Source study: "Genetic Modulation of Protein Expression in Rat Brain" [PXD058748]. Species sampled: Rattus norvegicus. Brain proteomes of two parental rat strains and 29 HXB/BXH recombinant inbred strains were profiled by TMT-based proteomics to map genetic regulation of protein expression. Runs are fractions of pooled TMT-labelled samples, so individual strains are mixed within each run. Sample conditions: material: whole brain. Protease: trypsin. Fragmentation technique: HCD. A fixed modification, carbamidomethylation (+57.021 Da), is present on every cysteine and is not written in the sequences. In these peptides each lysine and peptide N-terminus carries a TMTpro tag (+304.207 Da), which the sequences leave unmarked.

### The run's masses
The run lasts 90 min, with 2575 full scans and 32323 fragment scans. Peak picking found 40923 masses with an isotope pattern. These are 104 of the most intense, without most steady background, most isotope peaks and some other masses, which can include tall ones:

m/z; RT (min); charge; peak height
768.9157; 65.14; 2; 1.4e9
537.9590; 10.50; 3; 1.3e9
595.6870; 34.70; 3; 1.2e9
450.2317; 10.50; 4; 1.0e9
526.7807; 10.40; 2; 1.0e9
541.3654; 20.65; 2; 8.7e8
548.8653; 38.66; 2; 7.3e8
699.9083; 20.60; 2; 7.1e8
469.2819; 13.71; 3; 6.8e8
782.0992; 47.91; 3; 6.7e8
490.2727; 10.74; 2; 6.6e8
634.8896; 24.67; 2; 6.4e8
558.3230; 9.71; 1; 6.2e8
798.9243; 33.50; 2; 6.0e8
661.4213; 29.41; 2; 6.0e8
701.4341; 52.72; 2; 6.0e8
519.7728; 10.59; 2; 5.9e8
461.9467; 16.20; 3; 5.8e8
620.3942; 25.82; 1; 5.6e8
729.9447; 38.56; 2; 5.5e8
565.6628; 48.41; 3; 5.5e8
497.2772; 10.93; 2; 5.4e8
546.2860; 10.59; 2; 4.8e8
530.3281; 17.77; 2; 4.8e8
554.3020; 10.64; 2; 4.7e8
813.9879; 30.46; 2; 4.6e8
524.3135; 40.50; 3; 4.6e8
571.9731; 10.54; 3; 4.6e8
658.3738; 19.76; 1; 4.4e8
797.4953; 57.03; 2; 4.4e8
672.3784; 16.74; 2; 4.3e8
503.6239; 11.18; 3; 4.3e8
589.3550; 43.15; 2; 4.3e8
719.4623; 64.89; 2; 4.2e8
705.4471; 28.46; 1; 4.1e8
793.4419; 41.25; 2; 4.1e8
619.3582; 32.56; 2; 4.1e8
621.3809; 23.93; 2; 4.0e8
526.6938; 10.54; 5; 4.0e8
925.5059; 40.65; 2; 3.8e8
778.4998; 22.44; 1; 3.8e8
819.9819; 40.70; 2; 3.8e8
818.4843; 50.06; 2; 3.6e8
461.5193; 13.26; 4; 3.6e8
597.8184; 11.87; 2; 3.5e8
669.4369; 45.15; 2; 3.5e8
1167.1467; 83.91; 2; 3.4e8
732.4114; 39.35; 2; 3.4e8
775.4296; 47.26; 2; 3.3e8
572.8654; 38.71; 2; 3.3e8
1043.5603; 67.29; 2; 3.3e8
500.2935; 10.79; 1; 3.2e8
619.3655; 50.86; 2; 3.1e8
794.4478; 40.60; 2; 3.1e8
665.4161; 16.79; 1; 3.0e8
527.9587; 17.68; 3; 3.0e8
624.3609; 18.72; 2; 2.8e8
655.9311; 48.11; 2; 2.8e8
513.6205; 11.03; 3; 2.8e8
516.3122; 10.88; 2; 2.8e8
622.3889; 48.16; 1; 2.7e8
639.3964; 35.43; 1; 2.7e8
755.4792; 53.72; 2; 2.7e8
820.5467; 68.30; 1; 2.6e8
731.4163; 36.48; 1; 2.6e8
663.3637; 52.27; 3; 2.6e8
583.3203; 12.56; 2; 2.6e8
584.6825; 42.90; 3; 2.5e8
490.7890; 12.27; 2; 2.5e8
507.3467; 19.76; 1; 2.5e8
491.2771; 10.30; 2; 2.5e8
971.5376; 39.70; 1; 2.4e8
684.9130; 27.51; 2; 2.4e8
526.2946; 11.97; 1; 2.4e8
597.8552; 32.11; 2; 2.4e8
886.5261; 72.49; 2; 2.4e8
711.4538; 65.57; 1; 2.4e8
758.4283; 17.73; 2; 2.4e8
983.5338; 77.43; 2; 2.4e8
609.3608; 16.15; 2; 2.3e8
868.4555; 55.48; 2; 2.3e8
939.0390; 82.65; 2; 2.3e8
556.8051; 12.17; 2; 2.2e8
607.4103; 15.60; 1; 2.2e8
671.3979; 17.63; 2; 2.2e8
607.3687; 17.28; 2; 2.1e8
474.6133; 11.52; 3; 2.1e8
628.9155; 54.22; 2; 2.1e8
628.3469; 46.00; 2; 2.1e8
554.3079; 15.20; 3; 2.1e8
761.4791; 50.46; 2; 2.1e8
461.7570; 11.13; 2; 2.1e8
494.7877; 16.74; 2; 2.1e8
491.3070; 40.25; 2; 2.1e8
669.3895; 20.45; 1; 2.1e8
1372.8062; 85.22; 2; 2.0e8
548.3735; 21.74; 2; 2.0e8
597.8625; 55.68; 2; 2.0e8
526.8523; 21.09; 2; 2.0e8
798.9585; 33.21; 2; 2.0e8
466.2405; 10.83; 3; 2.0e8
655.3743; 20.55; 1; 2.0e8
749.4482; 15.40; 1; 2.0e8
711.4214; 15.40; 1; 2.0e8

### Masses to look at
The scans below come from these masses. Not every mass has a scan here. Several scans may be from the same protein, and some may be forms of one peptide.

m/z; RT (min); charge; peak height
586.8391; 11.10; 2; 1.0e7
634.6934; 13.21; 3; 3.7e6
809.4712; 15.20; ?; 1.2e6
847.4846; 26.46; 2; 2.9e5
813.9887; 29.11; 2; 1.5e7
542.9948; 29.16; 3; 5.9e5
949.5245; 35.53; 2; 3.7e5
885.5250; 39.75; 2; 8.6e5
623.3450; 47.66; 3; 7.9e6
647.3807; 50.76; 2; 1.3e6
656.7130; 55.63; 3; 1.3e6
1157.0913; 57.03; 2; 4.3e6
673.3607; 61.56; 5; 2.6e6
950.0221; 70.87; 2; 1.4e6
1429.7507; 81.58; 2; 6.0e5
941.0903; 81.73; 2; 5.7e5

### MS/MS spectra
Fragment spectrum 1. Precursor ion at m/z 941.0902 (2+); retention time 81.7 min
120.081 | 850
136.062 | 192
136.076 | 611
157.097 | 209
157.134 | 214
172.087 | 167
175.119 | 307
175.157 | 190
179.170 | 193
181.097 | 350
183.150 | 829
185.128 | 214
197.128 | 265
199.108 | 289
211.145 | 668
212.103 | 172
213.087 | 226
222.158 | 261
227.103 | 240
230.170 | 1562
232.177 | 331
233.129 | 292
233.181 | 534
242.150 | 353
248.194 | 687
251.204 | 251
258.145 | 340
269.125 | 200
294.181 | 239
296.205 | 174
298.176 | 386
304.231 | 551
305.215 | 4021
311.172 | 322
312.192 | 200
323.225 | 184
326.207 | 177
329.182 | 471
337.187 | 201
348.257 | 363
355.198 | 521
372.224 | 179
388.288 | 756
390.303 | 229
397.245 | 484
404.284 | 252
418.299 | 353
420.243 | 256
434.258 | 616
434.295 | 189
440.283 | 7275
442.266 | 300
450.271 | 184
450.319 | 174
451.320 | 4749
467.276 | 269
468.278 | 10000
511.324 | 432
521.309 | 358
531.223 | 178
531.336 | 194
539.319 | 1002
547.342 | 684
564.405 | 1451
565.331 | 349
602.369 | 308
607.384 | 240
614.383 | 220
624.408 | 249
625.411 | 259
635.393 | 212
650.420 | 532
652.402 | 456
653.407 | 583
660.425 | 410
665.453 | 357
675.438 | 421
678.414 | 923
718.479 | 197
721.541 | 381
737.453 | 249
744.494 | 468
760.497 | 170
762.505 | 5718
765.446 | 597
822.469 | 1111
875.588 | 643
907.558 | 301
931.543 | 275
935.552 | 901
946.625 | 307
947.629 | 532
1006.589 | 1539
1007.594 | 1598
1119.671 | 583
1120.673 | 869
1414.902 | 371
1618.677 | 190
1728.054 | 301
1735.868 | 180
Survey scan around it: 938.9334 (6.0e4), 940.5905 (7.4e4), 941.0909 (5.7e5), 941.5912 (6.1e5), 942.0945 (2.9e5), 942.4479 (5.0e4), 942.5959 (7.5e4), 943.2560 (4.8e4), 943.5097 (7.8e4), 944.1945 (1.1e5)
Matched peaks:
468.278  b1
440.283  a1
762.505  y4
451.320  y1
305.215  intact tag
1007.594  b7 13C
1006.589  b7
564.405  y2
822.469  b5
539.319  PLSGLA internal
678.414  b3
935.552  b6
183.150  PL-CO internal
211.145  PL internal
875.588  y5
136.076  immonium Y
765.446  b4
1119.671  b8
650.420  a3
355.198  PLSG internal
329.182  SGLA internal
744.494  y4-H2O
298.176  PLS internal
665.453  y3
242.150  GLA internal
181.097  PT-H2O internal
565.331  b2
258.145  LSG internal
946.625  y6
907.558  a6
199.108  PT internal
737.453  a4
294.181  LPT-H2O internal
157.134  LA-CO internal
185.128  LA internal
312.192  LPT internal
434.295  y1-NH3
Proposed sequence: YPLSGLALPTLK
ID confidence: confident, 99%
Protein: Alkyldihydroxyacetonephosphate synthase, peroxisomal (Agps, Q9EQR2)

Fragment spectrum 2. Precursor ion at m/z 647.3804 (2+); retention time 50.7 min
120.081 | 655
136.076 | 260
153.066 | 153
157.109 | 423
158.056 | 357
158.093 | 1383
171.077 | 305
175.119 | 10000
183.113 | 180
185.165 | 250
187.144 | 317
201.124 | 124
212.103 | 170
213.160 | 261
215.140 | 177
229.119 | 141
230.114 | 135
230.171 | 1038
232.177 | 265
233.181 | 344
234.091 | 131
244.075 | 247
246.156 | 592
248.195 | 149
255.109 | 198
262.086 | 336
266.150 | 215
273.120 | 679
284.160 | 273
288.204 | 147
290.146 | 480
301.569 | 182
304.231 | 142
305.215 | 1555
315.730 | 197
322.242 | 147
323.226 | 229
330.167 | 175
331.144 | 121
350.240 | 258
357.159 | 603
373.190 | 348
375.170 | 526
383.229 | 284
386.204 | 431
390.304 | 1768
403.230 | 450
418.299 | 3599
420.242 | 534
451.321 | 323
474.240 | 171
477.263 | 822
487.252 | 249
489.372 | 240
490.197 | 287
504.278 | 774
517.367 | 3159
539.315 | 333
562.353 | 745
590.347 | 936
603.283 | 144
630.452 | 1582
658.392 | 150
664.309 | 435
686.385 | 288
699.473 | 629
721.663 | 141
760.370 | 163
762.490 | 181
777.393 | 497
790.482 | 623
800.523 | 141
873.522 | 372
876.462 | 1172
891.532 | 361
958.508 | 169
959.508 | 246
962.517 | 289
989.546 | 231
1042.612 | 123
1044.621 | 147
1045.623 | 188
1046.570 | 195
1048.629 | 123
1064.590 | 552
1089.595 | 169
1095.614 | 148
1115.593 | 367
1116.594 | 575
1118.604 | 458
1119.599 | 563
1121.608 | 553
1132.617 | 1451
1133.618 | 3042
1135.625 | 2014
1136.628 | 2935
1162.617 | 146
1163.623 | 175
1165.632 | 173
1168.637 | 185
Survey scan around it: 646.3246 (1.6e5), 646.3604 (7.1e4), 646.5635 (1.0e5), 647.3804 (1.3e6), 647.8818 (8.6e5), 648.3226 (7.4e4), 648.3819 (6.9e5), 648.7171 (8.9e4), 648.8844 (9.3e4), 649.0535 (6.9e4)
Matched peaks:
175.119  y1
418.299  b1
517.367  b2
390.304  a1
630.452  b3
305.215  intact tag
158.093  y1-NH3
876.462  y7
504.278  y4
273.120  y2-NH3
790.482  b4
357.159  LCT-H2O internal
375.170  LCT internal
777.393  y6
290.146  y2
403.230  y3
664.309  y5
386.204  y3-NH3
157.109  y1-H2O
873.522  b5-H2O
891.532  b5
373.190  VLC internal
262.086  CT internal
187.144  TL-CO internal
490.197  CTLD internal
213.160  VL internal
185.165  VL-CO internal
487.252  y4-NH3
244.075  CT-H2O internal
489.372  a2
762.490  a4
215.140  TL internal
330.167  TLD internal
474.240  VLCT internal
760.370  y6-NH3
229.119  LD internal
234.091  CT-CO internal
201.124  LD-CO internal
Proposed sequence: IVLCTLDR
ID confidence: confident, 99%
Protein: Apoptosis-inducing factor 3 (Aifm3, D3ZF03)

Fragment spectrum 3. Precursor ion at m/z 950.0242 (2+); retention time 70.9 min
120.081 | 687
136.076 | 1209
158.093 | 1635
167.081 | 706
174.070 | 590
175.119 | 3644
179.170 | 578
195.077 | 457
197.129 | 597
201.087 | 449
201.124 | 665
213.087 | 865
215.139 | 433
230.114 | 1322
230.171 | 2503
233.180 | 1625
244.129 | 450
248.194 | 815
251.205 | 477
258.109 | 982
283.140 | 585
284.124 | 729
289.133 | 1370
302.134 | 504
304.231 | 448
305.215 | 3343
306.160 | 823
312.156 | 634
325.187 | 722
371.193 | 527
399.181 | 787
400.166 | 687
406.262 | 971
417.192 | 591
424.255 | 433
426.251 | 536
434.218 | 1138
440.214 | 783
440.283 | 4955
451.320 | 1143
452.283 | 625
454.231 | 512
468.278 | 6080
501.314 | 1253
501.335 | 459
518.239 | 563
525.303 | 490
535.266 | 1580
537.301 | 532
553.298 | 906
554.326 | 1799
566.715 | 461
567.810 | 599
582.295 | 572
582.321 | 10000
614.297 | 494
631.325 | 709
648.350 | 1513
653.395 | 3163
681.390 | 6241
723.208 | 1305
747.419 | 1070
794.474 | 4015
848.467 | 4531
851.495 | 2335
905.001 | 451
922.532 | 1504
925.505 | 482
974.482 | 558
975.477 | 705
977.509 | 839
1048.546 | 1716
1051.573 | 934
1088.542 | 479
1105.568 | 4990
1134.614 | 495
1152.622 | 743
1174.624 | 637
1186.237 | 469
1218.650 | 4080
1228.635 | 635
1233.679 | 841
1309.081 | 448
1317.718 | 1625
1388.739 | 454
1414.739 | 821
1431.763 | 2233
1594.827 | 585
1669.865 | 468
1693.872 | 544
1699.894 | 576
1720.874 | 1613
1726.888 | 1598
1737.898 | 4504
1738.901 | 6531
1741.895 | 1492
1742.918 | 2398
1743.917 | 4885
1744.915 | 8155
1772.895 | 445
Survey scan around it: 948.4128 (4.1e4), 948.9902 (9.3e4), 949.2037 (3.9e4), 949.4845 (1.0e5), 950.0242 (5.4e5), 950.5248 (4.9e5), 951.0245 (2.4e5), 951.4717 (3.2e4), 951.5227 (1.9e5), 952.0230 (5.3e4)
Matched peaks:
582.321  b2
681.390  b3
468.278  b1
1105.568  y10
440.283  a1
848.467  y7
1218.650  y11
794.474  b4
175.119  y1
305.215  intact tag
653.395  a3
851.495  b5
1431.763  y13
554.326  a2
1048.546  y9
158.093  y1-NH3
1317.718  y12
535.266  y4
648.350  y5
922.532  b6
289.133  y2-NH3
230.114  TQ internal
136.076  immonium Y
434.218  y3
747.419  y6
258.109  GAE internal
1051.573  b7
1233.679  b9-H2O
977.509  y8
306.160  y2
1414.739  y13-NH3
1152.622  b8
284.124  AET-H2O internal
631.325  y5-NH3
201.124  TV internal
197.129  LT-H2O internal
417.192  y3-NH3
518.239  y4-NH3
371.193  LGAE internal
302.134  AET internal
1134.614  b8-H2O
1088.542  y10-NH3
201.087  AE internal
215.139  LT internal
Proposed sequence: YNVLGAETVLTQMR
ID confidence: confident, 99%
Protein: Heterogeneous nuclear ribonucleoprotein U-like 2 (Hnrnpul2, D4ABT8)

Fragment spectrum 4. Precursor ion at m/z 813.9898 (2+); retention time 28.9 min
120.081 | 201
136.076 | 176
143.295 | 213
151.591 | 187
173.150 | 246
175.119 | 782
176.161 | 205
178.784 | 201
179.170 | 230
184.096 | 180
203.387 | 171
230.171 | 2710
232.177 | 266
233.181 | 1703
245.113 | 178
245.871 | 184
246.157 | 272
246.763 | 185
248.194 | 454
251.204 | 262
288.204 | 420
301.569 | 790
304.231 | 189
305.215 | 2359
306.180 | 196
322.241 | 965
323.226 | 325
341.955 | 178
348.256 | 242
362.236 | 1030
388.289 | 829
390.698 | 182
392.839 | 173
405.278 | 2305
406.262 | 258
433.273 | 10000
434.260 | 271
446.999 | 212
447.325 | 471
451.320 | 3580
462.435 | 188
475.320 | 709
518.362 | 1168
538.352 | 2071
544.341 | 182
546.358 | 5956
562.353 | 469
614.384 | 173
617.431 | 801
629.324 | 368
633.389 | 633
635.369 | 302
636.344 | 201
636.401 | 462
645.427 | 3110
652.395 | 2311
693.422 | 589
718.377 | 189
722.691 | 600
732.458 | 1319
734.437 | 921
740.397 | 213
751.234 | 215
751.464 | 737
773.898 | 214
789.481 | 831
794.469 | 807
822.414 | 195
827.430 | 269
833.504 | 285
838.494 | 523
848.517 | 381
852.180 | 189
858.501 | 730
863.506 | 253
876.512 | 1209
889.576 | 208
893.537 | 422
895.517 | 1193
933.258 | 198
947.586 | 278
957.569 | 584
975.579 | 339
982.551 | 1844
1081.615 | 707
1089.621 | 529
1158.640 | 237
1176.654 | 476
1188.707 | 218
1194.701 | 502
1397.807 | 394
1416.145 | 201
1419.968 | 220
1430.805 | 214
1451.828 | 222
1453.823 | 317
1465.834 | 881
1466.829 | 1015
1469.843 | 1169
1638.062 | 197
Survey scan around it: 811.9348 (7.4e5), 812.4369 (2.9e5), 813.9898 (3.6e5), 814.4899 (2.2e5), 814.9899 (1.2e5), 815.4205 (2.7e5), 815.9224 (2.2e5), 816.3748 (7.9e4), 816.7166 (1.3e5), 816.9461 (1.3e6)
Matched peaks:
433.273  b1
546.358  b2
451.320  y1
645.427  b3
305.215  intact tag
652.395  y3
405.278  a1
538.352  y2
982.551  y7
732.458  b4
876.512  b6
895.517  y6
518.362  a2
734.437  y4-NH3
789.481  b5
617.431  a3
751.464  y4
858.501  b6-H2O
1081.615  y8
957.569  b7-H2O
1089.621  b8
838.494  y5
1194.701  y9
1176.654  b9
848.517  a6
975.579  b7
635.369  y3-NH3
947.586  a7
1158.640  b9-H2O
Proposed sequence: QLVSGSVNSK
ID confidence: confident, 99%
Protein: CDC42 effector protein (Rho GTPase binding) 4 (Predicted), isoform CRA_a (Cdc42ep4, A0A8I5Y758)
Probably co-isolated: GLSATVTGGQK/2 at m/z 813.99, with b2 475.320, b3 562.353, b4 633.389, y3 636.401, y4 693.422, y5 794.469, b6 833.504, y6 893.537

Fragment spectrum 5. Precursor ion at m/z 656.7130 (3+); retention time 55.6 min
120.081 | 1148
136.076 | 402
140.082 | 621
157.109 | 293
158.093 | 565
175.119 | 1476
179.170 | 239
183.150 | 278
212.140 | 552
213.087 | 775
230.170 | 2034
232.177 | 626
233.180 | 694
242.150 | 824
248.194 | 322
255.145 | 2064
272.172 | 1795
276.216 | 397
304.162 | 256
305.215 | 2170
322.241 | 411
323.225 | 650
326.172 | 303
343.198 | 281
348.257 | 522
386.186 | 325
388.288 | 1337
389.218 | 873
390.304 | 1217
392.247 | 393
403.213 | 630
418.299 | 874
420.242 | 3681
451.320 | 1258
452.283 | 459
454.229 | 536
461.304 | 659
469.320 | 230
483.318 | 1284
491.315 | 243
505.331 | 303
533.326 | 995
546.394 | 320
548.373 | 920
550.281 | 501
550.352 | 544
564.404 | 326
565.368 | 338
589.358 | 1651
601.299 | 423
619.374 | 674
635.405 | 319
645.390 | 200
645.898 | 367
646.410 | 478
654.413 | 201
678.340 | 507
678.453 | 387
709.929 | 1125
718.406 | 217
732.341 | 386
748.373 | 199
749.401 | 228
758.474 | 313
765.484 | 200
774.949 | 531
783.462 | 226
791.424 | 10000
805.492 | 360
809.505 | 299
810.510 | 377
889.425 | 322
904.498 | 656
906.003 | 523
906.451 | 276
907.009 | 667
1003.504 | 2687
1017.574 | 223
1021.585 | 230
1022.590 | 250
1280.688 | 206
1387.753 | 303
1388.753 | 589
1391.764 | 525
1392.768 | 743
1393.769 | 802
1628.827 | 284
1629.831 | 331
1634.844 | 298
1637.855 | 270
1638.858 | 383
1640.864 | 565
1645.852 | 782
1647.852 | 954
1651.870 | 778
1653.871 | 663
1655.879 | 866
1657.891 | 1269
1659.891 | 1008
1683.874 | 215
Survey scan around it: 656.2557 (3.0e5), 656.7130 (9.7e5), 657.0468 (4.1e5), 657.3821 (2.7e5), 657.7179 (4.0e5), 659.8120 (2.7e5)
Matched peaks:
791.424  y6
420.242  b1
1003.504  y8
305.215  intact tag
255.145  y2-NH3
272.172  y2
589.358  b5 2+
175.119  y1
483.318  b3 2+
120.081  immonium F
709.929  b7 2+
533.326  b2
389.218  LQF internal
242.150  LQ internal
213.087  PD internal
403.213  y3
158.093  y1-NH3
454.229  PDLQ internal
774.949  y10 2+
678.340  y5
550.281  y4
601.299  PDLQF internal
392.247  a1
732.341  PDLQFM internal
645.898  b6 2+
386.186  y3-NH3
889.425  y7-NH3
546.394  IK internal
758.474  IKPD internal
326.172  PDL internal
505.331  a2
157.109  y1-H2O
906.451  y7
783.462  b8 2+
718.406  y9 2+
645.390  KPD internal
Proposed sequence: DIKPDLQFMPR
ID confidence: confident, 99%
Protein: Cadherin-8 (Cdh8, O54800)

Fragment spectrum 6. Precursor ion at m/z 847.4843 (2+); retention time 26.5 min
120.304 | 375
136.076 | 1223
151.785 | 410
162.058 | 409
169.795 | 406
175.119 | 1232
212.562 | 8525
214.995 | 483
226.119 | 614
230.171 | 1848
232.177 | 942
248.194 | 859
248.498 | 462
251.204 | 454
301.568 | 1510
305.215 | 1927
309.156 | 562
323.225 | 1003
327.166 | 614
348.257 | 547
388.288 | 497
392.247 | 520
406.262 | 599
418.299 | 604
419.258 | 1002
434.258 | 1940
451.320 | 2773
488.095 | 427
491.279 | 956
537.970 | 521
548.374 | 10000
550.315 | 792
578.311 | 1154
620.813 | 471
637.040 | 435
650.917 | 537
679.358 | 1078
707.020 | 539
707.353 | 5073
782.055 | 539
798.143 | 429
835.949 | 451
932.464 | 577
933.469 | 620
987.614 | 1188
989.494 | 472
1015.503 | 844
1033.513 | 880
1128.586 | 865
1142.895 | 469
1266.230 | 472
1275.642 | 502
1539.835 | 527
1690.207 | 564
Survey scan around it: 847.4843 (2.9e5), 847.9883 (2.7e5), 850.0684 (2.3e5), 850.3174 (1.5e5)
Matched peaks:
548.374  y2
707.353  b4
451.320  y1
434.258  b1
305.215  intact tag
987.614  y6
578.311  b3
679.358  a4
491.279  b2
1033.513  b7
1128.586  b8-H2O
1015.503  b7-H2O
550.315  a3
933.469  b6 13C
226.119  PQ internal
327.166  PQT internal
406.262  a1
932.464  b6
309.156  PQT-H2O internal
Proposed sequence: EGSEPQTLPK
ID confidence: confident, 99%
Protein: Calpastatin (Cast, P27321)

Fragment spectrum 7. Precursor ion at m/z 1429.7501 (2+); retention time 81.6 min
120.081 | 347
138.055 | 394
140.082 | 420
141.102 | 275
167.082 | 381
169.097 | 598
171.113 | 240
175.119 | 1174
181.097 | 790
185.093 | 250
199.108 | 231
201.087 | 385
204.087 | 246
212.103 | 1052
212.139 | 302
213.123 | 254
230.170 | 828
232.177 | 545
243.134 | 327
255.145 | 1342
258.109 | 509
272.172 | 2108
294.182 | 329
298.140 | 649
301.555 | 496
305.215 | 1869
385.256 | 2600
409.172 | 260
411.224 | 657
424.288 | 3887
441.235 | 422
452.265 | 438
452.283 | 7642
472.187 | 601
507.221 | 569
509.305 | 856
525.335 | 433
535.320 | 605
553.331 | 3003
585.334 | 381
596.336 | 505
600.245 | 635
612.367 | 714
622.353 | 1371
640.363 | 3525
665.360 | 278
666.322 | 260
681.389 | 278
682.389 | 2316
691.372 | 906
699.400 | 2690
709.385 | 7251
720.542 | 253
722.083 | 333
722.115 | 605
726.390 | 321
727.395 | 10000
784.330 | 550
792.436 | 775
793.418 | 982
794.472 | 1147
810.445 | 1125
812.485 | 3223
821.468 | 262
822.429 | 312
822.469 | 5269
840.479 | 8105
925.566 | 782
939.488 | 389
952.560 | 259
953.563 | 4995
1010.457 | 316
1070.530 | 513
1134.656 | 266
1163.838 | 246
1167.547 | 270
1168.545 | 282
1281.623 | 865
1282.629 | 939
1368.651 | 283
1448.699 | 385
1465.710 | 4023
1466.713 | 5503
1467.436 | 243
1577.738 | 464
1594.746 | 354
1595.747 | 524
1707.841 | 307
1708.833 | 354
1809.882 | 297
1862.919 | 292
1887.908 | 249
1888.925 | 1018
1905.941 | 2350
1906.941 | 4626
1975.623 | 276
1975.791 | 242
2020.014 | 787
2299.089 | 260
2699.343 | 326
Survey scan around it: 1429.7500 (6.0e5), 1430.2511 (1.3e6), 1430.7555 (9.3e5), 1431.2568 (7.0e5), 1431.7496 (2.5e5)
Matched peaks:
727.395  b4
840.479  b5
452.283  b1
709.385  b4-H2O
1466.713  y13 13C
822.469  b5-H2O
953.563  b6
1906.941  y17 13C
1465.710  y13
424.288  a1
640.363  b3
812.485  a5
553.331  b2
699.400  a4
385.256  y3
1905.941  y17
682.389  y6
272.172  y2
305.215  intact tag
622.353  b3-H2O
255.145  y2-NH3
175.119  y1
810.445  y7
212.103  PN internal
1888.925  y17-NH3
793.418  y7-NH3
1282.629  y11 13C
1281.623  y11
181.097  PT-H2O internal
925.566  a6
792.436  y7-H2O
612.367  a3
411.224  PAEL internal
298.140  PAE internal
600.245  PNMEQ internal
535.320  b2-H2O
472.187  PNME internal
169.097  PA internal
1595.747  y14 13C
1070.530  y9
258.109  EQ internal
1577.738  y14-NH3
525.335  a2
441.235  PTLE internal
939.488  y8
201.087  AE internal
167.082  PS-H2O internal
585.334  y5
1708.833  y15 13C
1594.746  y14
120.081  immonium F
243.134  LE internal
1707.841  y15
1368.651  y12
1168.545  y10-NH3 13C
665.360  y6-NH3
141.102  PA-CO internal
1167.547  y10-NH3
185.093  PS internal
171.113  PT-CO internal
199.108  PT internal
Proposed sequence: FTSSLLPTLEPSPNMEQPAELPR
ID confidence: confident, 99%
Protein: Coronin-7 (Coro7, O35828)

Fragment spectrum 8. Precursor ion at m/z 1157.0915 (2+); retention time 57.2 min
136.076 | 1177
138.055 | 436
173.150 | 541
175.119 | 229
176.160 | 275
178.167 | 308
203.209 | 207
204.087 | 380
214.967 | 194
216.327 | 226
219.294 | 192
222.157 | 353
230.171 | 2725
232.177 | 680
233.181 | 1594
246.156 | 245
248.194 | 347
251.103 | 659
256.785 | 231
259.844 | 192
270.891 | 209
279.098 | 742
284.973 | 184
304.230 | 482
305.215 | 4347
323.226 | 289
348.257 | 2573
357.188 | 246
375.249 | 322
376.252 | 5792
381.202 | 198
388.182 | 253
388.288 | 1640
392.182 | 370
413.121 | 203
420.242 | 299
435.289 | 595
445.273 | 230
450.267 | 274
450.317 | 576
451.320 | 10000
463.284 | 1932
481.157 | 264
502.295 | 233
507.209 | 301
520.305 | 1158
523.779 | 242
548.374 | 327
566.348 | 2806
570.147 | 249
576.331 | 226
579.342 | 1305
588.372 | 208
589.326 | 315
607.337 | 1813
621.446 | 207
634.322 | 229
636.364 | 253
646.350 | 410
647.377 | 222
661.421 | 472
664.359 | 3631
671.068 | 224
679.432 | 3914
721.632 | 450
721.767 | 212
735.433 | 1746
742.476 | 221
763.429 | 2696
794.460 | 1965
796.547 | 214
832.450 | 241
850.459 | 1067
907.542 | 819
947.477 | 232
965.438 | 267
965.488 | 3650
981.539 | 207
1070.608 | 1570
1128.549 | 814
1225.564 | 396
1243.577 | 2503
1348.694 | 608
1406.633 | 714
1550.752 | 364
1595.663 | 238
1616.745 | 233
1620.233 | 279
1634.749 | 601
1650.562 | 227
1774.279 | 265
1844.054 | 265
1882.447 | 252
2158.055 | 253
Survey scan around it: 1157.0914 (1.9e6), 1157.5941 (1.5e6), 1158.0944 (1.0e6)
Matched peaks:
451.320  y1
376.252  b1
305.215  intact tag
679.432  y3
965.488  b8
664.359  b5
566.348  y2
763.429  b6
348.257  a1
1243.577  b10
794.460  y4
463.284  b2
607.337  b4
735.433  a6
1070.608  y6
579.342  a4
136.076  immonium Y
520.305  b3
850.459  b7
907.542  y5
1128.549  b9
279.098  DY internal
1406.633  b11
251.103  DY-CO internal
1348.694  y8
1634.749  b13
435.289  a2
661.421  y3-H2O
646.350  b5-H2O
1225.564  b10-H2O
392.182  DYL internal
1550.752  y10
589.326  b4-H2O
507.209  DYLD internal
481.157  SDYD internal
636.364  a5
832.450  b7-H2O
502.295  b3-H2O
1616.745  b13-H2O
947.477  b8-H2O
445.273  b2-H2O
Proposed sequence: ASGSGVSDYDYLDLDK
ID confidence: confident, 99%
Protein: E3 ubiquitin-protein ligase TRIM9 (Trim9, Q91ZY8)

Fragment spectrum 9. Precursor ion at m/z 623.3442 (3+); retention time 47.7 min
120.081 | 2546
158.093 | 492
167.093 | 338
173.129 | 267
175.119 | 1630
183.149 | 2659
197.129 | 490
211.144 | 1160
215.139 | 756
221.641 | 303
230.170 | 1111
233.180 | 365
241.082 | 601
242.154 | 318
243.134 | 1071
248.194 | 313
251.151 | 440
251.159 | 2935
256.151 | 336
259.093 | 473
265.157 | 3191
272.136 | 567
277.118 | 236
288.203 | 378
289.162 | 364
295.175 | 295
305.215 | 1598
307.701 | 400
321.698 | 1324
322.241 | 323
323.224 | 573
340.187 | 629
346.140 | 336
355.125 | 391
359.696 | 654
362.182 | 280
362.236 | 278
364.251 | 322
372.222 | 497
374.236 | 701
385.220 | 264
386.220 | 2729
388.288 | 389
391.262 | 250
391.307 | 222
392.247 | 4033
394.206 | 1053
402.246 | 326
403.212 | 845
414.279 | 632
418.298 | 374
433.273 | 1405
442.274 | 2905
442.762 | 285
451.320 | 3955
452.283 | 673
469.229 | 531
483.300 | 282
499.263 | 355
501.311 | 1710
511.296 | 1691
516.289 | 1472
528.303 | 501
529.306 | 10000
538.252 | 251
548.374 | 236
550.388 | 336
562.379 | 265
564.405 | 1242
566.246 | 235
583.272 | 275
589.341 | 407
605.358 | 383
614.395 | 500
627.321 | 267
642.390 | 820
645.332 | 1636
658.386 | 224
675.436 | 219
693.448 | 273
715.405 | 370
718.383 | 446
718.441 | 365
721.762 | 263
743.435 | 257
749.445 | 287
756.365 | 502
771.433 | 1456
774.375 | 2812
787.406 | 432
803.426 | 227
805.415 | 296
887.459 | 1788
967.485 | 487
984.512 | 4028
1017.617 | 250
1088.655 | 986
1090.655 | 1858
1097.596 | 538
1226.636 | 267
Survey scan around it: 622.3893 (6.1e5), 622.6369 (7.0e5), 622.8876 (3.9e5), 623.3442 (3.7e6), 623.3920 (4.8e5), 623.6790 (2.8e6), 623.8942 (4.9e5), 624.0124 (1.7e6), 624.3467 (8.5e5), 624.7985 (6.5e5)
Matched peaks:
529.306  b2
392.247  b1
984.512  y8
265.157  b2 2+
774.375  y6
386.220  b4 2+
183.149  LP-CO internal
887.459  y7
501.311  a2
511.296  b2-H2O
645.332  y5
175.119  y1
305.215  intact tag
516.289  y4
771.433  b4
321.698  b3 2+
211.144  LP internal
243.134  LE internal
642.390  b3
215.139  LE-CO internal
340.187  ELP internal
241.082  EE-H2O internal
272.136  y2-NH3
1097.596  y9
469.229  PLEE internal
756.365  y6-H2O
614.395  a3
158.093  y1-NH3
967.485  y8-NH3
259.093  EE internal
251.151  HL internal
289.162  y2
499.263  y4-NH3
256.151  b2-H2O 2+
402.246  y3
364.251  a1
442.762  b5 2+
583.272  PLEEN internal
627.321  y5-H2O
1226.636  y10
385.220  y3-NH3
743.435  a4
Proposed sequence: SHLELPLEENLNR
ID confidence: confident, 99%
Protein: Uncharacterized protein RGD1310931_predicted (Ccdc124, A6K9Y9)

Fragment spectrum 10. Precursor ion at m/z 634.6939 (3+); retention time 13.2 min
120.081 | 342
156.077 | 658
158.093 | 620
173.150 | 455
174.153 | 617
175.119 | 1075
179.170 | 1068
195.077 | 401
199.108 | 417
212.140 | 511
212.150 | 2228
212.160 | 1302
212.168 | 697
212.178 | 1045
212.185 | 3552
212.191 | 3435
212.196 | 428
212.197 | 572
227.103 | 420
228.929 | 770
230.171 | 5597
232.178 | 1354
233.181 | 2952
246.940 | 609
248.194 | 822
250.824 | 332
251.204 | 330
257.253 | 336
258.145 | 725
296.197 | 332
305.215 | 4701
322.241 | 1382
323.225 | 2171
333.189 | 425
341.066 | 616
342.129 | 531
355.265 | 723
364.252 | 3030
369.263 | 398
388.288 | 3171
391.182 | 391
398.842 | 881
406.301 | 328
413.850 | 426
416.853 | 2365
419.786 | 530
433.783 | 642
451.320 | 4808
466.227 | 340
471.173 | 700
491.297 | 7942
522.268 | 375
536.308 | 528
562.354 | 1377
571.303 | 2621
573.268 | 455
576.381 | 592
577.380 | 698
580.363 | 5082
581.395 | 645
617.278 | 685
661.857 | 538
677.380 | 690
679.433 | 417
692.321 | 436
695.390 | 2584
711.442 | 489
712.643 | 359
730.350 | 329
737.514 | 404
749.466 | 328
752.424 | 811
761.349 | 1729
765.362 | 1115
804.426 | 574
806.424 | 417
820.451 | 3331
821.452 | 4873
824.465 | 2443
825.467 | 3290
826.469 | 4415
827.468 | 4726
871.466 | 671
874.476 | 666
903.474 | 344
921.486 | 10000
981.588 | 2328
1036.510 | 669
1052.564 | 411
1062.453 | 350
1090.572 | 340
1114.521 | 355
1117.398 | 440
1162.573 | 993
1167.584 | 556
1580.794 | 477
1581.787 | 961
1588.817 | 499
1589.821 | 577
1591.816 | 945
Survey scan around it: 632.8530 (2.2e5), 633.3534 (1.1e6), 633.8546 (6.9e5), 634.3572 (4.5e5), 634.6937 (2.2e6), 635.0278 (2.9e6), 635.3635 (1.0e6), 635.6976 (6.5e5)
Matched peaks:
921.486  y5
491.297  b3 2+
580.363  y2
451.320  y1
305.215  intact tag
695.390  y3
981.588  b3
562.354  y2-H2O
471.173  EDPE internal
677.380  y3-H2O
1036.510  y6
433.783  b2 2+
661.857  b6 2+
342.129  EDP internal
806.424  y4-H2O
737.514  b1
369.263  b1 2+
903.474  y5-H2O
Proposed sequence: KEDPEDEK
ID confidence: confident, 99%
Protein: Calpastatin (Cast, P27321)

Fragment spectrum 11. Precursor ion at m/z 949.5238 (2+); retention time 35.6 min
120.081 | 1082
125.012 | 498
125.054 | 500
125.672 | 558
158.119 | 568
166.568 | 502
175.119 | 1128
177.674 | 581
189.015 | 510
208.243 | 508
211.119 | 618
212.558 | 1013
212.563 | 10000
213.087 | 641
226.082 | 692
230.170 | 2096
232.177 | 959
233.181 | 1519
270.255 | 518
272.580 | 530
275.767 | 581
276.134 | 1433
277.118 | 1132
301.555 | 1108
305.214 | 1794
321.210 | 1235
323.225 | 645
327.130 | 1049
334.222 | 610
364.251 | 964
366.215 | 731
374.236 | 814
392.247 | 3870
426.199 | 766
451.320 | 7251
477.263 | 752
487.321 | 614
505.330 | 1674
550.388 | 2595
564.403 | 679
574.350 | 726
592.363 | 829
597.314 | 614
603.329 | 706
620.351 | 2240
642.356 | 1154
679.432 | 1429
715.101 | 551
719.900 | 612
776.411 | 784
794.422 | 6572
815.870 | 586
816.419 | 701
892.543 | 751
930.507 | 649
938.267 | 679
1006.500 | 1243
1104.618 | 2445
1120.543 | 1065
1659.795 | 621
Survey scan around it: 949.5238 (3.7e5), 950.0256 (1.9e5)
Matched peaks:
451.320  y1
794.422  b5
392.247  b1
550.388  y2
1104.618  y7
305.214  intact tag
505.330  b2
679.432  y3
1006.500  b7
1120.543  b8
327.130  PDN internal
364.251  a1
592.363  b3
776.411  b5-H2O
426.199  PDNV internal
892.543  y5
574.350  b3-H2O
213.087  DP internal
487.321  b2-H2O
Proposed sequence: SLSSDPDNVEVK
ID confidence: confident, 99%
Protein: Zinc finger FYVE domain-containing protein 26 (Zfyve26, D4A8G9)

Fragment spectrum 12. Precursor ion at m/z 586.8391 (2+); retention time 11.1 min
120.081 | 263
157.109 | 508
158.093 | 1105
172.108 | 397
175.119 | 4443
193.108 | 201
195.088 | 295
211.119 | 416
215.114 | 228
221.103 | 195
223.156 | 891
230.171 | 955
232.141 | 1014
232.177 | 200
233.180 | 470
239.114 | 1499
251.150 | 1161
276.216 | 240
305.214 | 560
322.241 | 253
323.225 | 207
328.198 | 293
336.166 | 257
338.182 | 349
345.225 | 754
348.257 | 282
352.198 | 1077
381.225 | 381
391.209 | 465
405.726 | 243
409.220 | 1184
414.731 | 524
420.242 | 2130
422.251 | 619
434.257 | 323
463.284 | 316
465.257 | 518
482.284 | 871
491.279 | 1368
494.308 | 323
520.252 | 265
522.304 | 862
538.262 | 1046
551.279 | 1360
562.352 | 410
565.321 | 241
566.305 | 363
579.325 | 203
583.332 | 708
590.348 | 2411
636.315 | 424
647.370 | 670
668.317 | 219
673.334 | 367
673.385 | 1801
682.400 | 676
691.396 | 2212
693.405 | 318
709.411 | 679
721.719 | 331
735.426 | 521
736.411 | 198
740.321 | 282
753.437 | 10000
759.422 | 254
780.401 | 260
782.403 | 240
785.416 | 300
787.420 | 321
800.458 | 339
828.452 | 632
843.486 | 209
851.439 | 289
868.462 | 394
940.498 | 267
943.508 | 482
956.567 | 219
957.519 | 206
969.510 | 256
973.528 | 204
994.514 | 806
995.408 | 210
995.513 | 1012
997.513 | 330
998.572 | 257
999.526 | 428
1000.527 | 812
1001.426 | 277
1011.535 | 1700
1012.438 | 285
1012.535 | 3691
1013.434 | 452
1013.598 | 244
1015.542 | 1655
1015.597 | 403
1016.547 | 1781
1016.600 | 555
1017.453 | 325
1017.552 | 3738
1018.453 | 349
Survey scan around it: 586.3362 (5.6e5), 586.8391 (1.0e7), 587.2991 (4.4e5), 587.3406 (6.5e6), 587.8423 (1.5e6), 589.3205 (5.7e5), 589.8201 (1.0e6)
Matched peaks:
753.437  y7
175.119  y1
590.348  b3
691.396  b4
420.242  b1
673.385  b4-H2O
239.114  TH internal
491.279  b2
409.220  AVTH internal
251.150  HI internal
158.093  y1-NH3
352.198  THI internal
232.141  y2
223.156  HI-CO internal
482.284  y4
345.225  y3
583.332  y5
682.400  y6
828.452  b5
305.214  intact tag
414.731  b5 2+
735.426  y7-H2O
465.257  y4-NH3
157.109  y1-H2O
211.119  TH-CO internal
562.352  a3
566.305  y5-NH3
338.182  VTH internal
800.458  a5
463.284  a2
328.198  y3-NH3
405.726  b5-H2O 2+
565.321  y5-H2O
215.114  y2-NH3
736.411  y7-NH3
221.103  TH-H2O internal
Proposed sequence: DAVTHIGR
ID confidence: confident, 99%
Protein: Eukaryotic translation initiation factor 4E (Eif4e, P63074)

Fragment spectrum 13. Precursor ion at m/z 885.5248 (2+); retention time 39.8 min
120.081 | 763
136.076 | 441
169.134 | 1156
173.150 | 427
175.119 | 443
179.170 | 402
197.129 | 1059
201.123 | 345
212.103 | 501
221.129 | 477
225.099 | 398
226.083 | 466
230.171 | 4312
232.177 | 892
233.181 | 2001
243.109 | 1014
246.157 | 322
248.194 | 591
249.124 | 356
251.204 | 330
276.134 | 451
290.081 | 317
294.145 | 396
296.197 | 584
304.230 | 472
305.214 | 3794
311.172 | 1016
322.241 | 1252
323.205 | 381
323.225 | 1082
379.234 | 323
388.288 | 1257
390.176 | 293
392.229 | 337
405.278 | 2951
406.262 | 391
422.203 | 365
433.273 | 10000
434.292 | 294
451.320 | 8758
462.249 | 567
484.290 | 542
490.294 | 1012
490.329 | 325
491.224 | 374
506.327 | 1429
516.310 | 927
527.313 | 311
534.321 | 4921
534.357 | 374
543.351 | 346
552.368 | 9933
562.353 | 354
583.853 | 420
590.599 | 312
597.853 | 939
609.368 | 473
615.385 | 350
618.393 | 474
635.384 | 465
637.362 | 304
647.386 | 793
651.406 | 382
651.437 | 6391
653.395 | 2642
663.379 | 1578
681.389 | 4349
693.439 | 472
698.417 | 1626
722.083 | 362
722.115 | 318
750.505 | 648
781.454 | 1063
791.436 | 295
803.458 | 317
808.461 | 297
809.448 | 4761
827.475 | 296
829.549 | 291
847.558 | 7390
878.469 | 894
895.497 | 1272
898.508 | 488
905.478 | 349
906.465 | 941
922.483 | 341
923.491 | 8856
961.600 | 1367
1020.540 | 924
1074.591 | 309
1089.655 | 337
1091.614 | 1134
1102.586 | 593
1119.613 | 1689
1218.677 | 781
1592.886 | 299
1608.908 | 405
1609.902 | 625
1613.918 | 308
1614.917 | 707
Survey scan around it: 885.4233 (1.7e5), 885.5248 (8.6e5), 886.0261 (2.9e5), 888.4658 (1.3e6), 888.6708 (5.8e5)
Matched peaks:
433.273  b1
552.368  y2
923.491  b5
451.320  y1
847.558  y5
651.437  y3
534.321  b2
809.448  b4
681.389  b3
305.214  intact tag
405.278  a1
653.395  a3
1119.613  b7
663.379  b3-H2O
506.327  a2
961.600  y6
895.497  a5
169.134  PV-CO internal
1091.614  a7
781.454  a4
197.129  PV internal
311.172  NPV internal
243.109  QN internal
906.465  b5-NH3
516.310  b2-H2O
1020.540  b6
1218.677  b8
120.081  immonium F
750.505  y4
1102.586  b7-NH3
296.197  PVV internal
212.103  NP internal
221.129  TF-CO internal
276.134  FQ internal
491.224  TFQN internal
534.357  y2-H2O
249.124  TF internal
905.478  b5-H2O
201.123  VT internal
1089.655  y7
791.436  b4-H2O
434.292  y1-NH3
390.176  FQN internal
829.549  y5-H2O
Proposed sequence: QTFQNPVVTK
ID confidence: confident, 99%
Protein: Ring finger protein 113A1 (Rnf113a1, Q5PPN1)

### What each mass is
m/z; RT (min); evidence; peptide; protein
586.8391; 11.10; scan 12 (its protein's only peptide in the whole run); DAVTHIGR; Eif4e (rests on one peptide)
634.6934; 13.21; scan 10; KEDPEDEK; Cast
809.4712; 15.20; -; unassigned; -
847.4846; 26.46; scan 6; EGSEPQTLPK; Cast
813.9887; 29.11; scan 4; QLVSGSVNSK; Cdc42ep4
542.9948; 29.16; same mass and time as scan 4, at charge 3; QLVSGSVNSK; Cdc42ep4
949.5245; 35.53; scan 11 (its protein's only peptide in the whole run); SLSSDPDNVEVK; Zfyve26 (rests on one peptide)
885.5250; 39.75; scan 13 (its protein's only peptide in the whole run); QTFQNPVVTK; Rnf113a1 (rests on one peptide)
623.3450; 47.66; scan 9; SHLELPLEENLNR; Ccdc124
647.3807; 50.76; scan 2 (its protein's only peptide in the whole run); IVLCTLDR; Aifm3 (rests on one peptide)
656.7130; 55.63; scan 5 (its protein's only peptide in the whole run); DIKPDLQFMPR; Cdh8 (rests on one peptide)
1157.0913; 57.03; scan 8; ASGSGVSDYDYLDLDK; Trim9
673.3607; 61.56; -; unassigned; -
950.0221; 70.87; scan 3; YNVLGAETVLTQMR; Hnrnpul2
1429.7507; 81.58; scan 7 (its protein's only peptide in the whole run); FTSSLLPTLEPSPNMEQPAELPR; Coro7 (rests on one peptide)
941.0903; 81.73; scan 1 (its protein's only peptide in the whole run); YPLSGLALPTLK; Agps (rests on one peptide)

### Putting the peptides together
- Scans 6 and 10: 2 peptides of Calpastatin (Cast, P27321). These scans cover residues 94-103 and 450-457 of its 713 residues.